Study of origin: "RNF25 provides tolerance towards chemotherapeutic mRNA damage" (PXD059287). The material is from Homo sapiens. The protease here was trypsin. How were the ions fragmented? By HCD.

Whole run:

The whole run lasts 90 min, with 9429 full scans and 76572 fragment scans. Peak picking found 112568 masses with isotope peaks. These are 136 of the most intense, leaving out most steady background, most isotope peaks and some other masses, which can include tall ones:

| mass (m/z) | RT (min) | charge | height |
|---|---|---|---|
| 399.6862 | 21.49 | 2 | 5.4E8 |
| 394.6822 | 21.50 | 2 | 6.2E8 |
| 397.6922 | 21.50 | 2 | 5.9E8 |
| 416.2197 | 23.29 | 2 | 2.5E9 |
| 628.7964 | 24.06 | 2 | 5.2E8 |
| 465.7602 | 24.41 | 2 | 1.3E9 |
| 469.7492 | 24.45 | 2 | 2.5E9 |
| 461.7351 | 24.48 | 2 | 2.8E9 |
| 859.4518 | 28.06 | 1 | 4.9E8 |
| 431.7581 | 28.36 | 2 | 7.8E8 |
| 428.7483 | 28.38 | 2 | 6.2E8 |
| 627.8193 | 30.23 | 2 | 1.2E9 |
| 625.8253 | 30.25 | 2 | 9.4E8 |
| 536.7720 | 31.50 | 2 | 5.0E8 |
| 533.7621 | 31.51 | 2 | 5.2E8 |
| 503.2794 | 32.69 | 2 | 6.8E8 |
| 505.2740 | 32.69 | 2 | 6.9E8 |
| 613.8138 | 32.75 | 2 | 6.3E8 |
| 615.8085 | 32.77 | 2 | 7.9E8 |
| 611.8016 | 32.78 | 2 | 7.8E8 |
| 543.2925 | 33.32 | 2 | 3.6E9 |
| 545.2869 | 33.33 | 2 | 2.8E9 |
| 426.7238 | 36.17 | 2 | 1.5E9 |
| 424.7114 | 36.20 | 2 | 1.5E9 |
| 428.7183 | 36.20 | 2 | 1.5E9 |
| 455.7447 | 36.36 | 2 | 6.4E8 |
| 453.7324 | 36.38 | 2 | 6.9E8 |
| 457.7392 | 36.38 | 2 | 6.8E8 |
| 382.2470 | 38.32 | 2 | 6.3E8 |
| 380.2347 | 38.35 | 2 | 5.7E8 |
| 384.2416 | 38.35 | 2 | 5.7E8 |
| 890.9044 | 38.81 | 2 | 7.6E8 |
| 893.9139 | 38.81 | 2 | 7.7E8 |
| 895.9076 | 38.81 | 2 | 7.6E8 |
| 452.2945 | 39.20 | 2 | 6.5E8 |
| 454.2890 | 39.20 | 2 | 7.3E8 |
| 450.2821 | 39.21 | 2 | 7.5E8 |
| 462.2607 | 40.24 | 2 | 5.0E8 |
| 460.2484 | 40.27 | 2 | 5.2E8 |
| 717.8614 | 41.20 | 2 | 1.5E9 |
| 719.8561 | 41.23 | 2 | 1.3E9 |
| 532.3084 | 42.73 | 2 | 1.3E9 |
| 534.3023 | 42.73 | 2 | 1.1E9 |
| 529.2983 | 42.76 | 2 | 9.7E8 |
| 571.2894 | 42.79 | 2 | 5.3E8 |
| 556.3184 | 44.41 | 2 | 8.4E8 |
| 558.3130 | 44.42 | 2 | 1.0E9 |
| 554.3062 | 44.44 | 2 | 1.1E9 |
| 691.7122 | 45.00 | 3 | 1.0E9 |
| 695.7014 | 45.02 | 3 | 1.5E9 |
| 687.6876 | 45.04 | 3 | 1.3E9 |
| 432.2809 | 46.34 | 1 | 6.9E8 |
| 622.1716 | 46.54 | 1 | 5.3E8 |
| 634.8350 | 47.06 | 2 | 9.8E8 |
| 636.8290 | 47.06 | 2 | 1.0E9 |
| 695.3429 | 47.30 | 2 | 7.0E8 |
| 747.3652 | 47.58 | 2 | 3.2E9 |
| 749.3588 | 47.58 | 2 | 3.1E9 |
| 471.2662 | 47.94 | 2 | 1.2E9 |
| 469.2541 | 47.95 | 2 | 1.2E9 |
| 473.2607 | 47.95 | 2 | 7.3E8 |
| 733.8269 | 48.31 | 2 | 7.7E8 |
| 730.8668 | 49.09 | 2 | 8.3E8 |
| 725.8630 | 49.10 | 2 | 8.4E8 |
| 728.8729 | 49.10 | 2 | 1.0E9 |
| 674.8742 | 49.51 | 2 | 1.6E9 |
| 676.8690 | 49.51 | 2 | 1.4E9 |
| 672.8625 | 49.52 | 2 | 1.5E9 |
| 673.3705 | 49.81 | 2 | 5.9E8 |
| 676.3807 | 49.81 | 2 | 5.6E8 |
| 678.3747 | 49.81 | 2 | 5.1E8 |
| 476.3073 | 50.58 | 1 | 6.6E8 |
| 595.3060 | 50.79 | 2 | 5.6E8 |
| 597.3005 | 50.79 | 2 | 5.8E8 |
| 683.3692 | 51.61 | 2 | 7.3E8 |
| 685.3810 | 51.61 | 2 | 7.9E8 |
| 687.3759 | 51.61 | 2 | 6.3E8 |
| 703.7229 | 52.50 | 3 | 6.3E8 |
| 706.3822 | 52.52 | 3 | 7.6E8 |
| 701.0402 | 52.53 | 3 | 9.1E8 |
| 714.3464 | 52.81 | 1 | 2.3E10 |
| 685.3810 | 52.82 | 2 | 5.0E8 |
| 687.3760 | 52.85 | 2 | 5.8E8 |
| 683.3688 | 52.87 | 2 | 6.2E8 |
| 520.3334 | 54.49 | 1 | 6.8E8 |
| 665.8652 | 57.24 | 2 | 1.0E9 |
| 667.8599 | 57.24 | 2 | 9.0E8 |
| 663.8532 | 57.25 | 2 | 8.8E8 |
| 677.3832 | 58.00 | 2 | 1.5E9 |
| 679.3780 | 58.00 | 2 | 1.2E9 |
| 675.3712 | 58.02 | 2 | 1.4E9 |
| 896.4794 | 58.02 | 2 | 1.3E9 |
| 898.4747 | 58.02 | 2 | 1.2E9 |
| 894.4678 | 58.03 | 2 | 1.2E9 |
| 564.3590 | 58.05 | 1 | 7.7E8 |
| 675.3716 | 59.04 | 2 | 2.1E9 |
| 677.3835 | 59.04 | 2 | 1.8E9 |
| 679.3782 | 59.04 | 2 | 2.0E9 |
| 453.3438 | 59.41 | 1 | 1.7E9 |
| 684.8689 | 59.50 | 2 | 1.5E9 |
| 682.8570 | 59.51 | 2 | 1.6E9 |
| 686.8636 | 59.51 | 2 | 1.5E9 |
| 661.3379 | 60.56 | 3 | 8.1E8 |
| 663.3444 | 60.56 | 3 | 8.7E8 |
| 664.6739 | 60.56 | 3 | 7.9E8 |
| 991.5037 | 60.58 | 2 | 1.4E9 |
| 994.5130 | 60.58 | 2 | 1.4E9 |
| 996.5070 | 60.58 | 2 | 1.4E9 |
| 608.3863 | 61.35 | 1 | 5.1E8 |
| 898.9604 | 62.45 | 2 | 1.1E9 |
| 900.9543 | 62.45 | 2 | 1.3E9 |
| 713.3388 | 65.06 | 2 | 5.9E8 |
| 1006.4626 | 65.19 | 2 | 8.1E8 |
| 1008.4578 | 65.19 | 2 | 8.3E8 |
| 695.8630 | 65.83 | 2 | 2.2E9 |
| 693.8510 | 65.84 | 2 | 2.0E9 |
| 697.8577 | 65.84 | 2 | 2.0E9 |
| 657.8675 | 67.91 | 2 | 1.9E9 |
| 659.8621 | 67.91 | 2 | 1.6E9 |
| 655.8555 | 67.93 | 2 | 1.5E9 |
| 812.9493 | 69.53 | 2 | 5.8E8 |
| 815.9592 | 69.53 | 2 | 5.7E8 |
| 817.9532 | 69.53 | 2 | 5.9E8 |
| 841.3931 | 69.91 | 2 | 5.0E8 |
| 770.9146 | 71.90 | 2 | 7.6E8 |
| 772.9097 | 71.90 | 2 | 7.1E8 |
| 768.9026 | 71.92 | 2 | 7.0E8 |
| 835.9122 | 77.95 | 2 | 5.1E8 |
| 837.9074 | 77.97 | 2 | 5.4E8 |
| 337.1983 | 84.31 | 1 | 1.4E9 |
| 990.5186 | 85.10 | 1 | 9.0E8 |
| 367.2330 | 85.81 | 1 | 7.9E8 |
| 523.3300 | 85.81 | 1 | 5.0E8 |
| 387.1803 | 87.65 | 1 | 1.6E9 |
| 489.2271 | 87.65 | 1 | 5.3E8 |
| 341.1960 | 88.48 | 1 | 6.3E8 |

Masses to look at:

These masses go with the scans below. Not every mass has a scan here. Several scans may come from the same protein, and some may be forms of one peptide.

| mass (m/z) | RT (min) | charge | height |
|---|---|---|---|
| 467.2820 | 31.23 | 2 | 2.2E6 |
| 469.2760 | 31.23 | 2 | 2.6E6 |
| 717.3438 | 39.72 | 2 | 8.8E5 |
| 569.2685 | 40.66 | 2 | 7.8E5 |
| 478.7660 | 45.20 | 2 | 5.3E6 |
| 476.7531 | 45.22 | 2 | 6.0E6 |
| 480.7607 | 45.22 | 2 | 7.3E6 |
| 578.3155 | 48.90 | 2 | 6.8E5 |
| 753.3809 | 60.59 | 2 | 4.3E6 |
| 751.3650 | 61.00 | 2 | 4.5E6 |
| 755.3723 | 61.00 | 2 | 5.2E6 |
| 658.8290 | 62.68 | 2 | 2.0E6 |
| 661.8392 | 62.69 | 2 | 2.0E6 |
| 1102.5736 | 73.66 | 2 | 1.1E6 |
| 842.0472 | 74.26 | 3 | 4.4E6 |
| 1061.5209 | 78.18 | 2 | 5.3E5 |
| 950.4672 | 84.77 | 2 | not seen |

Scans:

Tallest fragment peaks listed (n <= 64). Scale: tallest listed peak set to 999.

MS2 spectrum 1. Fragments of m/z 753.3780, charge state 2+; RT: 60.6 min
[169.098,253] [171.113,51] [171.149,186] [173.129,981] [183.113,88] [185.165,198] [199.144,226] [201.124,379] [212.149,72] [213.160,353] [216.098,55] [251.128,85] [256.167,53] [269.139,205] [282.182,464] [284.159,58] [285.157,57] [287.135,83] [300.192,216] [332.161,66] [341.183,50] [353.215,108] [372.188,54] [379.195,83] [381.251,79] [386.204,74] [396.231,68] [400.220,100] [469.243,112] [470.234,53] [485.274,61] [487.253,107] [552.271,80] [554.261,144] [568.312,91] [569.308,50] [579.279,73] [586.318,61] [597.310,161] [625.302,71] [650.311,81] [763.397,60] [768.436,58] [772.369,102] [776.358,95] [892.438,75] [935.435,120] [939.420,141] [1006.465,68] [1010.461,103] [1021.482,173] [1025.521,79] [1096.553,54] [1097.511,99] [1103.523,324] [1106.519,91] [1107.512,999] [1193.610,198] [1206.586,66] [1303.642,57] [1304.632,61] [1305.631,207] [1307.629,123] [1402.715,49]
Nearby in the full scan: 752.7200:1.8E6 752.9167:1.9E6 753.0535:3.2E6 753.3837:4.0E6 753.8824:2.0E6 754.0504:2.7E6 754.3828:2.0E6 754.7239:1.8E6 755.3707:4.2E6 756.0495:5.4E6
Marked peaks:
a2: 173.129
b2-H2O: 183.113
b2: 201.124
internal LAA: 256.167
internal GNI: 285.157
b4: 372.188
y2: 379.195
b5: 485.274
y4: 579.279
y5: 650.311
y6: 763.397
y7: 892.438
y8: 1021.482
y11: 1305.631
Top candidate: TVGNIEELAAEC[+125.0477]K[+4.0251]
Estimated probability: 0.90
Source protein: Dehydrogenase/reductase SDR family member 11 (DHRS11, Q6UWP2)

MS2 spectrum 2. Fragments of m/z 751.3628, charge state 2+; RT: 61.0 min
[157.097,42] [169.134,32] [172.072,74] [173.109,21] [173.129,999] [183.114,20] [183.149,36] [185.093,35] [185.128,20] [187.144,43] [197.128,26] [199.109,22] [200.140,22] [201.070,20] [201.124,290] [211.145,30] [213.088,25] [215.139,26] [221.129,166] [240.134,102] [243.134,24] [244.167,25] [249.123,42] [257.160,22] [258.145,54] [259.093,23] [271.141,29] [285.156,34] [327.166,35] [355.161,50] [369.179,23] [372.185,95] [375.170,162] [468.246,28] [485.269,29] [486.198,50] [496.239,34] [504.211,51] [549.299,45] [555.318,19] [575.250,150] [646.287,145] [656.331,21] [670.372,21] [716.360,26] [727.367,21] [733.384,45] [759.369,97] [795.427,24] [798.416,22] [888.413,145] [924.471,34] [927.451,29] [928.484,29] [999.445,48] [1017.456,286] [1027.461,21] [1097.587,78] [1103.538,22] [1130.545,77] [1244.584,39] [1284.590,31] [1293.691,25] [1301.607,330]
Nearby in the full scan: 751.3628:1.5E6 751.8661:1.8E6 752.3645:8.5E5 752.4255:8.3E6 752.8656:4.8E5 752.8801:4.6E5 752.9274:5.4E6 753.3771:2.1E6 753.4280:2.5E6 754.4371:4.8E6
Relative to scan 1, the neutral mass is about 4.03 Da lighter. Recurring here: that scan's b2, b4 and b5. Shifted by that mass: that scan's y2 to 375.170, y4 to 575.250, y5 to 646.287, y6 to 759.369, y7 to 888.413.
Marked peaks:
internal VG: 157.097
internal GN: 172.072
a2: 173.129
b2-H2O: 183.114
internal LA: 185.128
b2: 201.124
internal IE-CO: 215.139
b3-H2O: 240.134
internal IE: 243.134
b3: 258.145
internal EE: 259.093
internal VGN: 271.141
internal GNI: 285.156
b4-NH3: 355.161
b4: 372.185
y2: 375.170
b5-NH3: 468.246
b5: 485.269
y3-H2O: 486.198
y3: 504.211
y4: 575.250
y5: 646.287
y6: 759.369
y7: 888.413
y8-H2O: 999.445
y8: 1017.456
y9: 1130.545
y10: 1244.584
y11: 1301.607
Top candidate: TVGNIEELAAEC[+125.0477]K
Estimated probability: 0.90
Source protein: Dehydrogenase/reductase SDR family member 11 (DHRS11, Q6UWP2)

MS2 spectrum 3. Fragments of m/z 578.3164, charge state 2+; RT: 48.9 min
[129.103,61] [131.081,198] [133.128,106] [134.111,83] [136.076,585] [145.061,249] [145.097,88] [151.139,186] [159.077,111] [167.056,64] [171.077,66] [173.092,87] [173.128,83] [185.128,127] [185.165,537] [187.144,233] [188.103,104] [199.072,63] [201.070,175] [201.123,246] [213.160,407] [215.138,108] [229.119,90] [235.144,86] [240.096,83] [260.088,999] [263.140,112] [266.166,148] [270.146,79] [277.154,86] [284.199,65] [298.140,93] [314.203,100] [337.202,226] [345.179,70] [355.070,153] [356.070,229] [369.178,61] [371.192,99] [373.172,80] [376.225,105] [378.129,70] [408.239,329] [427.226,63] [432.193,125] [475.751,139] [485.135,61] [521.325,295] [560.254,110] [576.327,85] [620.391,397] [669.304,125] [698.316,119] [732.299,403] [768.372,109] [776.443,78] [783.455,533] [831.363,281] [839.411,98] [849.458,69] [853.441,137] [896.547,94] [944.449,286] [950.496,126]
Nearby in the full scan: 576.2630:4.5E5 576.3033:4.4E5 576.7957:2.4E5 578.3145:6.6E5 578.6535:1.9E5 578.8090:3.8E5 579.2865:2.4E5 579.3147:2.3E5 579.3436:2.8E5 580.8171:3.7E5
Marked peaks:
y1-H2O: 133.128
y1-NH3: 134.111
imm(Y): 136.076
b2: 145.061
y1: 151.139
b3: 260.088
y2: 266.166
internal VLA: 284.199
y3: 337.202
a4: 345.179
internal LAAD: 371.192
b4: 373.172
internal LYV: 376.225
y4: 408.239
y5: 521.325
y6: 620.391
y7: 783.455
y8: 896.547
Top candidate: SGDLYVLAADK(+4.03)
Estimated probability: 0.99
Source protein: Isoleucine--tRNA ligase, mitochondrial (IARS2, Q9NSE4)

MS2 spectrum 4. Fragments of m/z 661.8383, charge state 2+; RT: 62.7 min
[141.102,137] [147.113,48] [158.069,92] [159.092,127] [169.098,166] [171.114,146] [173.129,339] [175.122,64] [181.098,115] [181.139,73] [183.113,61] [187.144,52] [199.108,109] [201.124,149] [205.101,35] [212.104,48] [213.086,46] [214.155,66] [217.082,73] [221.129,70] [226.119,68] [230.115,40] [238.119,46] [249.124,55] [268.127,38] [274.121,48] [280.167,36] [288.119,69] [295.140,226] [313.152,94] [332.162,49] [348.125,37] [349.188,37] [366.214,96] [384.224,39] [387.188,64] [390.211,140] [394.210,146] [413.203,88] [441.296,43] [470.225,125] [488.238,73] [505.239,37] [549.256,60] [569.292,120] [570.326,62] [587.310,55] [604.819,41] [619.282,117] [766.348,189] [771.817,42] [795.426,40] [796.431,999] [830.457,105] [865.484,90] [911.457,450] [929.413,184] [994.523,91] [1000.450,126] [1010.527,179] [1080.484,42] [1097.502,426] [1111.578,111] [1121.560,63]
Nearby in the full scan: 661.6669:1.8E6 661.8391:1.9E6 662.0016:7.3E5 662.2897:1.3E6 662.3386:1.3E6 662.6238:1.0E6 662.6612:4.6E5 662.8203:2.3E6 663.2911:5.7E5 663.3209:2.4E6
Marked peaks:
y1: 181.139
b3: 212.104
b4-H2O: 295.140
b4: 313.152
y6-NH3++: 390.211
b5-H2O: 394.210
internal PTVD: 413.203
y3: 441.296
y10++: 604.819
y6: 796.431
y7: 911.457
y8: 1010.527
y9: 1111.578
Top candidate: GGPTVDPEELFR(+6.02)
Estimated probability: 0.99
Source protein: DnaJ homolog subfamily A member 3, mitochondrial (DNAJA3, Q96EY1)

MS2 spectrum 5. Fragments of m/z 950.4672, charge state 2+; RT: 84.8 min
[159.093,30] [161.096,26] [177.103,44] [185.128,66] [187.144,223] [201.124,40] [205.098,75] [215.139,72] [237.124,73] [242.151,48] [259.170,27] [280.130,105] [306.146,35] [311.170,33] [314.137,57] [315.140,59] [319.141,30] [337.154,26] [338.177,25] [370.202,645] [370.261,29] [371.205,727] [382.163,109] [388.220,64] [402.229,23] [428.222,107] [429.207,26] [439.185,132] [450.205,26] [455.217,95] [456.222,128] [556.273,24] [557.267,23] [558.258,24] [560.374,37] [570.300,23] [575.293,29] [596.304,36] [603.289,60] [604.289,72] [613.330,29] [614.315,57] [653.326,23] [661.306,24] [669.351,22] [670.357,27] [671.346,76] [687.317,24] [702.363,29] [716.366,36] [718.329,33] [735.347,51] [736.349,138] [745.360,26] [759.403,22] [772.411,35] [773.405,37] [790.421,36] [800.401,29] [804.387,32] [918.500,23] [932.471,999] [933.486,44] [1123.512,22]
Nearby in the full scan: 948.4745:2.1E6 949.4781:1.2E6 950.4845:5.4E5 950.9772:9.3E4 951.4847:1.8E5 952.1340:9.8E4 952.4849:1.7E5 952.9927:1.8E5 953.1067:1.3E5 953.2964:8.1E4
Marked peaks: none made
Top candidate: not identified

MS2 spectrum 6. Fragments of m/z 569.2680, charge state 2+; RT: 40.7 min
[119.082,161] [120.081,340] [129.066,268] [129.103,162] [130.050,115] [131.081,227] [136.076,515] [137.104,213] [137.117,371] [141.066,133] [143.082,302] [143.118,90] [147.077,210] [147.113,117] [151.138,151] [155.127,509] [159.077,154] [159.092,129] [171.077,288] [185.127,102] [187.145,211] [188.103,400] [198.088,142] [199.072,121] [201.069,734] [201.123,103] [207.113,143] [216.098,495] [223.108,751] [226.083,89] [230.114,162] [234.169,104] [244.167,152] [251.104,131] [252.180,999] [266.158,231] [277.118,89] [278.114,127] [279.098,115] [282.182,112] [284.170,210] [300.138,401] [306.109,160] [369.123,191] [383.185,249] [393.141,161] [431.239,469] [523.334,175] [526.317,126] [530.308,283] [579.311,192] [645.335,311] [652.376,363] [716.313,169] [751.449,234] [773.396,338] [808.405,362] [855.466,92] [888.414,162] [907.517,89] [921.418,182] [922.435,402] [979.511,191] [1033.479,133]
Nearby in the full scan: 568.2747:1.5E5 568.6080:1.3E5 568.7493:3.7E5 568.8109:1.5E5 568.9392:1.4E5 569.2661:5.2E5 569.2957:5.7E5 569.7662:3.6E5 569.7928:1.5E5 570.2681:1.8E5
Marked peaks:
imm(F): 120.081
imm(Y): 136.076
y1-H2O: 137.117
y1: 155.127
a2: 188.103
b2-H2O: 198.088
b2-NH3: 199.072
b2: 216.098
y2-H2O: 266.158
y2: 284.170
internal NYD: 393.141
y3: 431.239
y4: 530.308
y5: 645.335
y6: 808.405
y7: 922.435
Top candidate: NTNYDVFEK(+8.01)
Estimated probability: 0.99
Source protein: Small ribosomal subunit protein uS15m (MRPS15, P82914)

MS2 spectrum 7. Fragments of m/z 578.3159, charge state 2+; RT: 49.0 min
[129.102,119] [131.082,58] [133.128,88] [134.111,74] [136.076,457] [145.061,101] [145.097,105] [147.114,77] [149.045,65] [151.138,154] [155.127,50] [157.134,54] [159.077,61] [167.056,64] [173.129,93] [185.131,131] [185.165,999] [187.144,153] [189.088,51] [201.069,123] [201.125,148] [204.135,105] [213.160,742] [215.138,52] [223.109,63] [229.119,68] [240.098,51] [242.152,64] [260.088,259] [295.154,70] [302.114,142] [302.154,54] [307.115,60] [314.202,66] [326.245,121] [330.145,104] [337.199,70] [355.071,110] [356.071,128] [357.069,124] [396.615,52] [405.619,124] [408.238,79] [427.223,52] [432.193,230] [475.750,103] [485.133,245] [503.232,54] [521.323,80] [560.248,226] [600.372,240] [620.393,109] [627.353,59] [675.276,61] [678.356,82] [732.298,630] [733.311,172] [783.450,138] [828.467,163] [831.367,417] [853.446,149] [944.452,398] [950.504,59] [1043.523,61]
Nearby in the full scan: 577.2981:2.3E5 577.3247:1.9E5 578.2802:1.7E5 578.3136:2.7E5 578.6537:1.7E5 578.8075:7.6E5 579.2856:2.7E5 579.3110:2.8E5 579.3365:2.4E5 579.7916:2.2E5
Same precursor as scan 3 and at about the same time. The peaks in common include that scan's b2, b3, y1, y3, y4, y5, y6 and y7.
Marked peaks:
y1-H2O: 133.128
y1-NH3: 134.111
imm(Y): 136.076
b2: 145.061
y1: 151.138
b3: 260.088
y3: 337.199
y4: 408.238
y5: 521.323
y6: 620.393
y7: 783.450
Top candidate: SGDLYVLAADK(+4.03)
Estimated probability: 0.98
Source protein: Isoleucine--tRNA ligase, mitochondrial (IARS2, Q9NSE4)

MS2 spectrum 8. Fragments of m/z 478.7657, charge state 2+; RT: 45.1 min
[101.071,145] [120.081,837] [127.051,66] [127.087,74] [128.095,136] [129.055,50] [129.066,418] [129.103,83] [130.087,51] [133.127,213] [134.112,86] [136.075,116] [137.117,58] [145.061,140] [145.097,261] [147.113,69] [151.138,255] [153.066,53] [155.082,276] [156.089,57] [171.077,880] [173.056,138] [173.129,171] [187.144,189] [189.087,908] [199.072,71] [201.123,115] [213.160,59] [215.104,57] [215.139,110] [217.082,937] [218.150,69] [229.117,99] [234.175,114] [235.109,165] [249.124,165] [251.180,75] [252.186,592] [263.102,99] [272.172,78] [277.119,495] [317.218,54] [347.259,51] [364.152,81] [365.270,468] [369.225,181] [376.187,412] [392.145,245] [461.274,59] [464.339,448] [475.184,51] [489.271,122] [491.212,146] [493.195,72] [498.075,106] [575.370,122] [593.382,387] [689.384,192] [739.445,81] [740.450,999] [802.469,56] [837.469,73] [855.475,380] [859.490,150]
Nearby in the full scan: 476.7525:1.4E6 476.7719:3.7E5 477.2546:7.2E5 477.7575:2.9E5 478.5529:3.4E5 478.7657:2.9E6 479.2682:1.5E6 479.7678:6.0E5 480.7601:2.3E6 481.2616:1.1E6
Marked peaks:
imm(F): 120.081
y1-H2O: 133.127
y1-NH3: 134.112
y1: 151.138
internal LT-CO: 187.144
a2: 189.087
b2-H2O: 199.072
internal EV-CO: 201.123
internal VL: 213.160
internal LT: 215.139
b2: 217.082
internal EV: 229.117
y2-H2O: 234.175
internal DF-CO: 235.109
internal FE-CO: 249.124
y2: 252.186
internal DF: 263.102
internal FE: 277.119
y3-H2O: 347.259
b3: 364.152
y3: 365.270
internal FEV: 376.187
internal DFE: 392.145
y4: 464.339
b4-H2O: 475.184
internal FEVL: 489.271
internal DFEV: 491.212
b4: 493.195
y5-H2O: 575.370
y5: 593.382
y6: 740.450
y7-H2O: 837.469
y7: 855.475
Top candidate: TDFEVLTK(+4.03)
Estimated probability: 0.99
Source protein: Dual specificity mitogen-activated protein kinase kinase 7 (MAP2K7, O14733)

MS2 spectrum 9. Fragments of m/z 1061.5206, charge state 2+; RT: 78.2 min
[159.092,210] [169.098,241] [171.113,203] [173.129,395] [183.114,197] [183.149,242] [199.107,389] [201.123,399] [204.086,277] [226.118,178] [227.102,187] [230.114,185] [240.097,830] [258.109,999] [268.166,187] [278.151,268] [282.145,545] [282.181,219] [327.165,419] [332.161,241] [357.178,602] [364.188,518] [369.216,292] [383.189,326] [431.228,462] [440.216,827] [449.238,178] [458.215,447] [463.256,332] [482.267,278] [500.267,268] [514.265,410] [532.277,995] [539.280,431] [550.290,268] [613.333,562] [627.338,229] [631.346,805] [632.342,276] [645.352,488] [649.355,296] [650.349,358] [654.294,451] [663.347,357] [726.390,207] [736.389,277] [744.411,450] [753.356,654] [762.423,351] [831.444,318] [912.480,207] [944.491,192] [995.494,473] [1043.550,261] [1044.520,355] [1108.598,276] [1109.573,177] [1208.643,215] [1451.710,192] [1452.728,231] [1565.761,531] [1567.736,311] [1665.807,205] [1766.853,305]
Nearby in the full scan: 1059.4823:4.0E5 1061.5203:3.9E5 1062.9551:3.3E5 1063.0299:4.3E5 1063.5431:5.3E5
Marked peaks:
a3: 230.114
b3-H2O: 240.097
b3: 258.109
y2: 278.151
b4: 357.178
b5-H2O: 440.216
b6-H2O: 539.280
y5: 654.294
y6: 753.356
y7: 995.494
y8: 1108.598
y11: 1451.710
y12: 1565.761
Top candidate: (+42.01)-ASGVTVNDEVIK(+114.04)VFNDMK
Estimated probability: 0.90
Source protein: Cofilin-2 (CFL2, Q9Y281)

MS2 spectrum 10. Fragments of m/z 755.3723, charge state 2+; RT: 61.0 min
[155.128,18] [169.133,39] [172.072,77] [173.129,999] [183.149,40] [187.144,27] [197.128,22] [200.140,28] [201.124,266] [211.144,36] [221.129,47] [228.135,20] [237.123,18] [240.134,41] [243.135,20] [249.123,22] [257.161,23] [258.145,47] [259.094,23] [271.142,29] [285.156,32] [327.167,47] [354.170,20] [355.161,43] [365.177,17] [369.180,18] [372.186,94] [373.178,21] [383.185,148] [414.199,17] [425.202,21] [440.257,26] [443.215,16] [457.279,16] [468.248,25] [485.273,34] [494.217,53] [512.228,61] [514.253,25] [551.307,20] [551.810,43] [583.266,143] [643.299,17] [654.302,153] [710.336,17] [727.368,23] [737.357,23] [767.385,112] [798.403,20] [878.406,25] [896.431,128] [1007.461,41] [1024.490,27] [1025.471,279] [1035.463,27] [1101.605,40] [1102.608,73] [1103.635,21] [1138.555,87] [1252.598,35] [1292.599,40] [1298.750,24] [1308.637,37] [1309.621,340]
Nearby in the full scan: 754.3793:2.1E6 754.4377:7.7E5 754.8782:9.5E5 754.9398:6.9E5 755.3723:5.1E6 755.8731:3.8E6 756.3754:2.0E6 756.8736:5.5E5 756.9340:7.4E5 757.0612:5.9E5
Compared with scan 2, the neutral mass is about 8.02 Da heavier. The peaks in common include scan 2's b2, b3, b4 and b5. Shifted by that mass: scan 2's y2 to 383.185, y3 to 512.228, y4 to 583.266, y5 to 654.302, y6 to 767.385.
Marked peaks:
y1: 155.128
internal GN: 172.072
a2: 173.129
internal NI-CO: 200.140
b2: 201.124
internal NI: 228.135
b3-H2O: 240.134
internal IE: 243.135
b3: 258.145
internal EE: 259.094
internal VGN: 271.142
internal GNI: 285.156
b4-NH3: 355.161
y2-H2O: 365.177
b4: 372.186
y2: 383.185
internal GNIE: 414.199
internal EELA: 443.215
a5: 457.279
b5-NH3: 468.248
b5: 485.273
y3-H2O: 494.217
y3: 512.228
y4: 583.266
y5: 654.302
y6: 767.385
y7: 896.431
y8-H2O: 1007.461
y8: 1025.471
y9: 1138.555
y10: 1252.598
y11-NH3: 1292.599
y11: 1309.621
Top candidate: TVGNIEELAAEC[+125.0477]K[+8.0142]
Estimated probability: 0.90
Source protein: Dehydrogenase/reductase SDR family member 11 (DHRS11, Q6UWP2)

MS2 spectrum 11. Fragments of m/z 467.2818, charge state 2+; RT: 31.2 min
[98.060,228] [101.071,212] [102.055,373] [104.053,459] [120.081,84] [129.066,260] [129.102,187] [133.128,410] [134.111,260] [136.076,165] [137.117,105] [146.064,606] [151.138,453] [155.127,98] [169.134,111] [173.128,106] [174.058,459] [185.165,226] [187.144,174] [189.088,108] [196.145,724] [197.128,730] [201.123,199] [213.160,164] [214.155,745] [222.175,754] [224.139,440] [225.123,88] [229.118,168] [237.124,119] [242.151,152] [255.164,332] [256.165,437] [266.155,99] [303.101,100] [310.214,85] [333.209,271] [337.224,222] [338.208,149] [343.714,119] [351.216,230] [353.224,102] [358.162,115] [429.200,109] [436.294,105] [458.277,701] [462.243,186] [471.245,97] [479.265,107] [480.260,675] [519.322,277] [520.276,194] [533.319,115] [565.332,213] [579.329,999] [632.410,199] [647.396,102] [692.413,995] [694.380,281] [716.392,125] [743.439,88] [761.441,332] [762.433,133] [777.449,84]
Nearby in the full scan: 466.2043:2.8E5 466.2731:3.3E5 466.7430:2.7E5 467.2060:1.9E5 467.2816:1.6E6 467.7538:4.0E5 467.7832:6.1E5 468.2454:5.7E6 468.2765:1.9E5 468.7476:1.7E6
Marked peaks:
a1: 101.071
imm(E): 102.055
y1-H2O: 133.128
y1-NH3: 134.111
y1: 151.138
internal IV-CO: 185.165
internal VE-CO: 201.123
internal IV: 213.160
a2: 214.155
y2: 222.175
b2-H2O: 224.139
b2-NH3: 225.123
internal VE: 229.118
b2: 242.151
y3-H2O: 333.209
b3-H2O: 337.224
b3-NH3: 338.208
y3: 351.216
internal VEE: 358.162
internal VEEA: 429.200
b4-H2O: 436.294
precursor-H2O++: 458.277
internal IVEE: 471.245
y4: 480.260
b5-H2O: 565.332
y5: 579.329
y6: 692.413
b6-H2O: 694.380
Top candidate: QIIVEEAK(+4.03)
Estimated probability: 0.99
Source protein: Cofilin-2 (CFL2, Q9Y281)

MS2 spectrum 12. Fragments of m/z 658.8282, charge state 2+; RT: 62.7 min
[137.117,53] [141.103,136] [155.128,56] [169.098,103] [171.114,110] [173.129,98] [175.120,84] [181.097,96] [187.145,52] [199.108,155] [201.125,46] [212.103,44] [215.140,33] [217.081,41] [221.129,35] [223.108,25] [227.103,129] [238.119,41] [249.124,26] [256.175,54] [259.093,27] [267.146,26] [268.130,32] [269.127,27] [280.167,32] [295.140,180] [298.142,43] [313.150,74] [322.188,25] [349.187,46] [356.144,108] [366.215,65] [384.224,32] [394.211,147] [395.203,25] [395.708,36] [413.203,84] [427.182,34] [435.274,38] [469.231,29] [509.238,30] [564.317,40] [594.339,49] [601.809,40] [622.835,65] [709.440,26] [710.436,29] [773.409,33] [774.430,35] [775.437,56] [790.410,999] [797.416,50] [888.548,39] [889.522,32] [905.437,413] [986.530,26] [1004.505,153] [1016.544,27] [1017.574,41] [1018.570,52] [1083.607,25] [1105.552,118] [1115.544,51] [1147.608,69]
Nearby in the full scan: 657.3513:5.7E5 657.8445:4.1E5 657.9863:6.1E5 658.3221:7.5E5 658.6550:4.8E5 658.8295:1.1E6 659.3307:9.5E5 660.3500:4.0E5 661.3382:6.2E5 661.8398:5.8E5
Against scan 4, the neutral mass is about 6.02 Da lighter. Recurring here: that scan's b3 and b4. Moved by the same mass: scan 4's y1 to 175.120, y3 to 435.274, y6 to 790.410, y7 to 905.437, y8 to 1004.505.
Marked peaks:
internal PT-CO: 171.114
internal TV-CO: 173.129
y1: 175.120
internal PT-H2O: 181.097
internal PT: 199.108
internal TV: 201.125
b3: 212.103
internal PE: 227.103
internal EE: 259.093
b4-H2O: 295.140
b4: 313.150
y2: 322.188
internal PEE: 356.144
b5-H2O: 394.211
y6++: 395.708
internal PTVD: 413.203
y3: 435.274
internal PEEL: 469.231
b6-H2O: 509.238
y4: 564.317
y10++: 601.809
y6: 790.410
y7: 905.437
y8: 1004.505
y9: 1105.552
Top candidate: GGPTVDPEELFR
Estimated probability: 0.99
Source protein: DnaJ homolog subfamily A member 3, mitochondrial (DNAJA3, Q96EY1)

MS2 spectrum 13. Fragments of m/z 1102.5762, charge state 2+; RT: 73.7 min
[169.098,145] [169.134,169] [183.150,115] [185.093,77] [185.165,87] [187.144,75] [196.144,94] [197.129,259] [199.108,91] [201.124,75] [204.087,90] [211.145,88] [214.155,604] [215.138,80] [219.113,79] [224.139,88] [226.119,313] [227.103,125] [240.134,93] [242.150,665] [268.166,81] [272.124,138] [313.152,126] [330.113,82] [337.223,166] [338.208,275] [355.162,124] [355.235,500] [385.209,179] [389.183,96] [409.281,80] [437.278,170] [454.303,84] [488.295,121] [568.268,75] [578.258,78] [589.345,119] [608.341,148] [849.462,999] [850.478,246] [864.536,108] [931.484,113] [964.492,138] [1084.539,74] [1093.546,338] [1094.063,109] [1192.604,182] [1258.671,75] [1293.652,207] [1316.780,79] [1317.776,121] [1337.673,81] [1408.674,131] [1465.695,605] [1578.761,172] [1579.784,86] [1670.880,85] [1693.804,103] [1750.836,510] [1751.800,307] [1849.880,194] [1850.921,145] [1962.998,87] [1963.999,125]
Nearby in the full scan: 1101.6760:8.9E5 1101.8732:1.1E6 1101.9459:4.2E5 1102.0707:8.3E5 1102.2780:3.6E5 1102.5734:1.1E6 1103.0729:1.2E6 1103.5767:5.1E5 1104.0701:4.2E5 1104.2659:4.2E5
Marked peaks:
internal TV: 201.124
a2: 214.155
b2-H2O: 224.139
b2: 242.150
internal VGD: 272.124
b3-H2O: 337.223
b3-NH3: 338.208
b3: 355.235
internal LVGD: 385.209
b4-NH3: 437.278
b4: 454.303
y4: 488.295
y5: 589.345
b6-H2O: 608.341
y7: 849.462
y8: 964.492
y9: 1093.546
precursor-NH3++: 1094.063
y10: 1192.604
y11: 1293.652
b13-H2O: 1337.673
y12: 1408.674
y13: 1465.695
y14: 1578.761
y15: 1693.804
y16: 1750.836
y17: 1849.880
y18: 1962.998
y18 isotope: 1963.999
Top candidate: QILVGDIGDTVEDPYTSFVK(+8.01)
Estimated probability: 0.90
Source protein: Cofilin-2 (CFL2, Q9Y281)

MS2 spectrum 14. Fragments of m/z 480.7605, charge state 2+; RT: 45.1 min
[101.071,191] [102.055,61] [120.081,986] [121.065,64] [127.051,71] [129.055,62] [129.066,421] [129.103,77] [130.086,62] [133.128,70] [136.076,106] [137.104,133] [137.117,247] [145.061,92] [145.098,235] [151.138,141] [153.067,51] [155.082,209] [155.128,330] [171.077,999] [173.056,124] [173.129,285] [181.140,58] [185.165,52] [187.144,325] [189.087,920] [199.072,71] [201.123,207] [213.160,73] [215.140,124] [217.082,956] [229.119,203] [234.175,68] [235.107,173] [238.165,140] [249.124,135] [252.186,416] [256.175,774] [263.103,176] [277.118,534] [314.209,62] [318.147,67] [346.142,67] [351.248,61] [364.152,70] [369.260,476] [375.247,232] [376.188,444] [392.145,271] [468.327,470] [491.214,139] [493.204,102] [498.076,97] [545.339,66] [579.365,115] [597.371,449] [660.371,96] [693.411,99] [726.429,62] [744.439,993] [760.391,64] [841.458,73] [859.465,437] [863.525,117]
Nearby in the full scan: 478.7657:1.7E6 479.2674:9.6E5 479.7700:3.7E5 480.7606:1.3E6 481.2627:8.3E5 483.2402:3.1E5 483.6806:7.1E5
Against scan 8, this peptide measures about 3.99 Da heavier. Recurring here: that scan's b2 and b3. Shifted by that mass: scan 8's y1 to 155.128, y2 to 256.175, y3 to 369.260, y4 to 468.327, y5 to 597.371.
Marked peaks:
imm(E): 102.055
imm(F): 120.081
y1-H2O: 137.117
y1: 155.128
internal VL-CO: 185.165
internal LT-CO: 187.144
a2: 189.087
b2-H2O: 199.072
internal EV-CO: 201.123
internal VL: 213.160
internal LT: 215.140
b2: 217.082
internal EV: 229.119
internal DF-CO: 235.107
y2-H2O: 238.165
internal FE-CO: 249.124
y2: 256.175
internal DF: 263.103
internal FE: 277.118
internal VLT: 314.209
b3-H2O: 346.142
y3-H2O: 351.248
b3: 364.152
y3: 369.260
internal FEV: 376.188
internal DFE: 392.145
y4: 468.327
internal DFEV: 491.214
y5-H2O: 579.365
y5: 597.371
y6-H2O: 726.429
y6: 744.439
y7-H2O: 841.458
y7: 859.465
Top candidate: TDFEVLTK(+8.01)
Estimated probability: 0.99
Source protein: Dual specificity mitogen-activated protein kinase kinase 7 (MAP2K7, O14733)

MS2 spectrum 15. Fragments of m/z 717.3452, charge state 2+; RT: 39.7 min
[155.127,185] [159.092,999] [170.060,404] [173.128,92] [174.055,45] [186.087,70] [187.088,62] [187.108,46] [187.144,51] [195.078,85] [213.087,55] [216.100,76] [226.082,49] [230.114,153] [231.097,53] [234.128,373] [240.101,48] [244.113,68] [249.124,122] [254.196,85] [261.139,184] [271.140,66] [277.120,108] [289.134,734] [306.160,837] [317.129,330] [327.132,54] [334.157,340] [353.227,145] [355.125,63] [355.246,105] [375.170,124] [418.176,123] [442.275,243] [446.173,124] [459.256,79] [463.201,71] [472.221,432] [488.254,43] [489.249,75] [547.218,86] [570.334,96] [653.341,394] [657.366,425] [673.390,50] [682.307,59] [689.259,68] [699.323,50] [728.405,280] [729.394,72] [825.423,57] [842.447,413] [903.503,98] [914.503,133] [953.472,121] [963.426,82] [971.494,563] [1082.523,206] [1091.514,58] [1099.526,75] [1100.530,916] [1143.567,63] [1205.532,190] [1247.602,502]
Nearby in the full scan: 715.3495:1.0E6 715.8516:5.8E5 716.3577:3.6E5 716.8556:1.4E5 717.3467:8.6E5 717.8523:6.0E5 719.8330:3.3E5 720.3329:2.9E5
Marked peaks:
y1: 155.127
imm(W): 159.092
internal NA: 186.087
internal SQ: 216.100
internal FE-CO: 249.124
y2: 254.196
internal FE: 277.120
a2: 306.160
b2: 334.157
y3: 355.246
y4: 442.275
b3: 463.201
y5: 570.334
y6: 657.366
b5-NH3: 689.259
y7: 728.405
y8-NH3: 825.423
y8: 842.447
y9-H2O: 953.472
y9: 971.494
y10-H2O: 1082.523
y10: 1100.530
y11: 1247.602
Top candidate: WFEENASQSTVK(+8.01)
Estimated probability: 0.99
Source protein: Interleukin enhancer-binding factor 2 (ILF2, Q12905)

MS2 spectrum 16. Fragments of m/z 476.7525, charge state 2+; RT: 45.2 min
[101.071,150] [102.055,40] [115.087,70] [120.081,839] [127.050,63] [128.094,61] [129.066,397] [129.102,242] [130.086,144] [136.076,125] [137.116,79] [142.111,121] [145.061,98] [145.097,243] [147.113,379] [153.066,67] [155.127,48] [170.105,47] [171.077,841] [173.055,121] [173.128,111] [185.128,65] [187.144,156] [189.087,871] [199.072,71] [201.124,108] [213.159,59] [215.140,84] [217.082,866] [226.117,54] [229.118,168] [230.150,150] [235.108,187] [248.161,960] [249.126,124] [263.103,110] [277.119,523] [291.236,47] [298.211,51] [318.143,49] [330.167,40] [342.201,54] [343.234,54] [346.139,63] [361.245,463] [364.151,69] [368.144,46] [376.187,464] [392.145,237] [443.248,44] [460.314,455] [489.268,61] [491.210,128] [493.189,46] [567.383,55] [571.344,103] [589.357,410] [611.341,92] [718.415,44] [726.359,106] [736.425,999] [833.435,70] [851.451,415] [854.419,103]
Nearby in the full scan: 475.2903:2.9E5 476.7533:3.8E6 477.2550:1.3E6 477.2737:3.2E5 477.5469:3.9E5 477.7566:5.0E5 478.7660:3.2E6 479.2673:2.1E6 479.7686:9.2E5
Relative to scan 8, the neutral mass is about 4.03 Da lighter. Shared peaks include scan 8's b2, b3 and b4. Moved by the same mass: scan 8's y1 to 147.113, y2 to 248.161, y3 to 361.245, y4 to 460.314, y5 to 589.357.
Marked peaks:
imm(E): 102.055
imm(F): 120.081
y1-H2O: 129.102
y1-NH3: 130.086
y1: 147.113
internal LT-CO: 187.144
a2: 189.087
b2-H2O: 199.072
internal EV-CO: 201.124
internal VL: 213.159
internal LT: 215.140
b2: 217.082
internal EV: 229.118
y2-H2O: 230.150
internal DF-CO: 235.108
y2: 248.161
internal DF: 263.103
internal FE: 277.119
internal EVL: 342.201
y3-H2O: 343.234
b3-H2O: 346.139
y3: 361.245
b3: 364.151
internal FEV: 376.187
internal DFE: 392.145
internal EVLT: 443.248
y4: 460.314
internal FEVL: 489.268
b4: 493.189
y5-H2O: 571.344
y5: 589.357
y6-H2O: 718.415
y6: 736.425
y7-H2O: 833.435
y7: 851.451
Top candidate: TDFEVLTK
Estimated probability: 0.99
Source protein: Dual specificity mitogen-activated protein kinase kinase 7 (MAP2K7, O14733)

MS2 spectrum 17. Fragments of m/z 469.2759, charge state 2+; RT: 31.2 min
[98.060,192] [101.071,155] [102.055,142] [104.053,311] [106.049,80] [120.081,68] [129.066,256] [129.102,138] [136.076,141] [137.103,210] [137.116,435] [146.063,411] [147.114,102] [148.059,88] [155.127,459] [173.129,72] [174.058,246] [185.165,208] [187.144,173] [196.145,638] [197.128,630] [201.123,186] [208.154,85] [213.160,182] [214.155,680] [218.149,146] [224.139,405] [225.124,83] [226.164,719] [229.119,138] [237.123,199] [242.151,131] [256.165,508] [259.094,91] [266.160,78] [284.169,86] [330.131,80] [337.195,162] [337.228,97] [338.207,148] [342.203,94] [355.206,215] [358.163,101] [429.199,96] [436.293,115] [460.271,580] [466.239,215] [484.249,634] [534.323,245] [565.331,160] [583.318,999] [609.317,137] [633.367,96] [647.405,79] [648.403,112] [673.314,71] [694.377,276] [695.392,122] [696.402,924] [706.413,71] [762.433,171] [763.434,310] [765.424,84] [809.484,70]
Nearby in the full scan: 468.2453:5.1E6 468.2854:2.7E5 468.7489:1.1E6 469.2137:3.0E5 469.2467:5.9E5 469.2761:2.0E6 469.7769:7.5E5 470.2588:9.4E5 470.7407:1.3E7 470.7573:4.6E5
Compared with scan 11, the neutral mass is about 3.99 Da heavier. Shared peaks include scan 11's b2. Moved by the same mass: scan 11's y1 to 155.127, y2 to 226.164, y3 to 355.206, y4 to 484.249, y5 to 583.318.
Marked peaks:
a1: 101.071
imm(E): 102.055
y1-H2O: 137.116
y1: 155.127
internal IV-CO: 185.165
internal VE-CO: 201.123
y2-H2O: 208.154
internal IV: 213.160
a2: 214.155
b2-H2O: 224.139
b2-NH3: 225.124
y2: 226.164
internal VE: 229.119
b2: 242.151
internal EE: 259.094
internal EEA: 330.131
y3-H2O: 337.195
b3-NH3: 338.207
internal IVE: 342.203
y3: 355.206
internal VEE: 358.163
internal VEEA: 429.199
b4-H2O: 436.293
precursor-H2O++: 460.271
y4-H2O: 466.239
y4: 484.249
b5-H2O: 565.331
y5: 583.318
b6-H2O: 694.377
y6: 696.402
y7: 809.484
Top candidate: QIIVEEAK(+8.01)
Estimated probability: 0.99
Source protein: Cofilin-2 (CFL2, Q9Y281)

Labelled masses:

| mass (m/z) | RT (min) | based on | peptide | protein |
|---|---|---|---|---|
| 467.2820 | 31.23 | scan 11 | QIIVEEAK(+4.03) | CFL2 |
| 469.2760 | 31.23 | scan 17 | QIIVEEAK(+8.01) | CFL2 |
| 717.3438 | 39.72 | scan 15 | WFEENASQSTVK(+8.01) | ILF2 |
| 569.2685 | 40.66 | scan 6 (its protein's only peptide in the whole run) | NTNYDVFEK(+8.01) | MRPS15 (rests on one peptide) |
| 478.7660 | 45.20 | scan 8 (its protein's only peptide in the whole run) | TDFEVLTK(+4.03) | MAP2K7 (rests on one peptide) |
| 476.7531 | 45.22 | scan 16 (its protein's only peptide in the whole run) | TDFEVLTK | MAP2K7 (rests on one peptide) |
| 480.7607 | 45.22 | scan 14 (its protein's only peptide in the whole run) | TDFEVLTK(+8.01) | MAP2K7 (rests on one peptide) |
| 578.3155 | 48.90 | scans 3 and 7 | SGDLYVLAADK(+4.03) | IARS2 |
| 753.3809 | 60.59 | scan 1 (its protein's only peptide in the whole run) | TVGNIEELAAEC[+125.0477]K[+4.0251] | DHRS11 (rests on one peptide) |
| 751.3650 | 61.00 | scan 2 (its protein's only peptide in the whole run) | TVGNIEELAAEC[+125.0477]K | DHRS11 (rests on one peptide) |
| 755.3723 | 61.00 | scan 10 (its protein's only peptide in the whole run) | TVGNIEELAAEC[+125.0477]K[+8.0142] | DHRS11 (rests on one peptide) |
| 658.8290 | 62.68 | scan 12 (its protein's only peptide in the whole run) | GGPTVDPEELFR | DNAJA3 (rests on one peptide) |
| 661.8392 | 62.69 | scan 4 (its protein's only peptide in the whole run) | GGPTVDPEELFR(+6.02) | DNAJA3 (rests on one peptide) |
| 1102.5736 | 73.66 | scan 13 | QILVGDIGDTVEDPYTSFVK(+8.01) | CFL2 |
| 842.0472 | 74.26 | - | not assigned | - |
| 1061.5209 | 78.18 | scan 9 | (+42.01)-ASGVTVNDEVIK(+114.04)VFNDMK | CFL2 |
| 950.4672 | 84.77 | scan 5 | not assigned | - |

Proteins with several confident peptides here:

- Scans 9, 11, 13 and 17: 3 peptides of Cofilin-2 (CFL2, Q9Y281). These scans cover residues 2-19 and 46-73 of its 166 residues.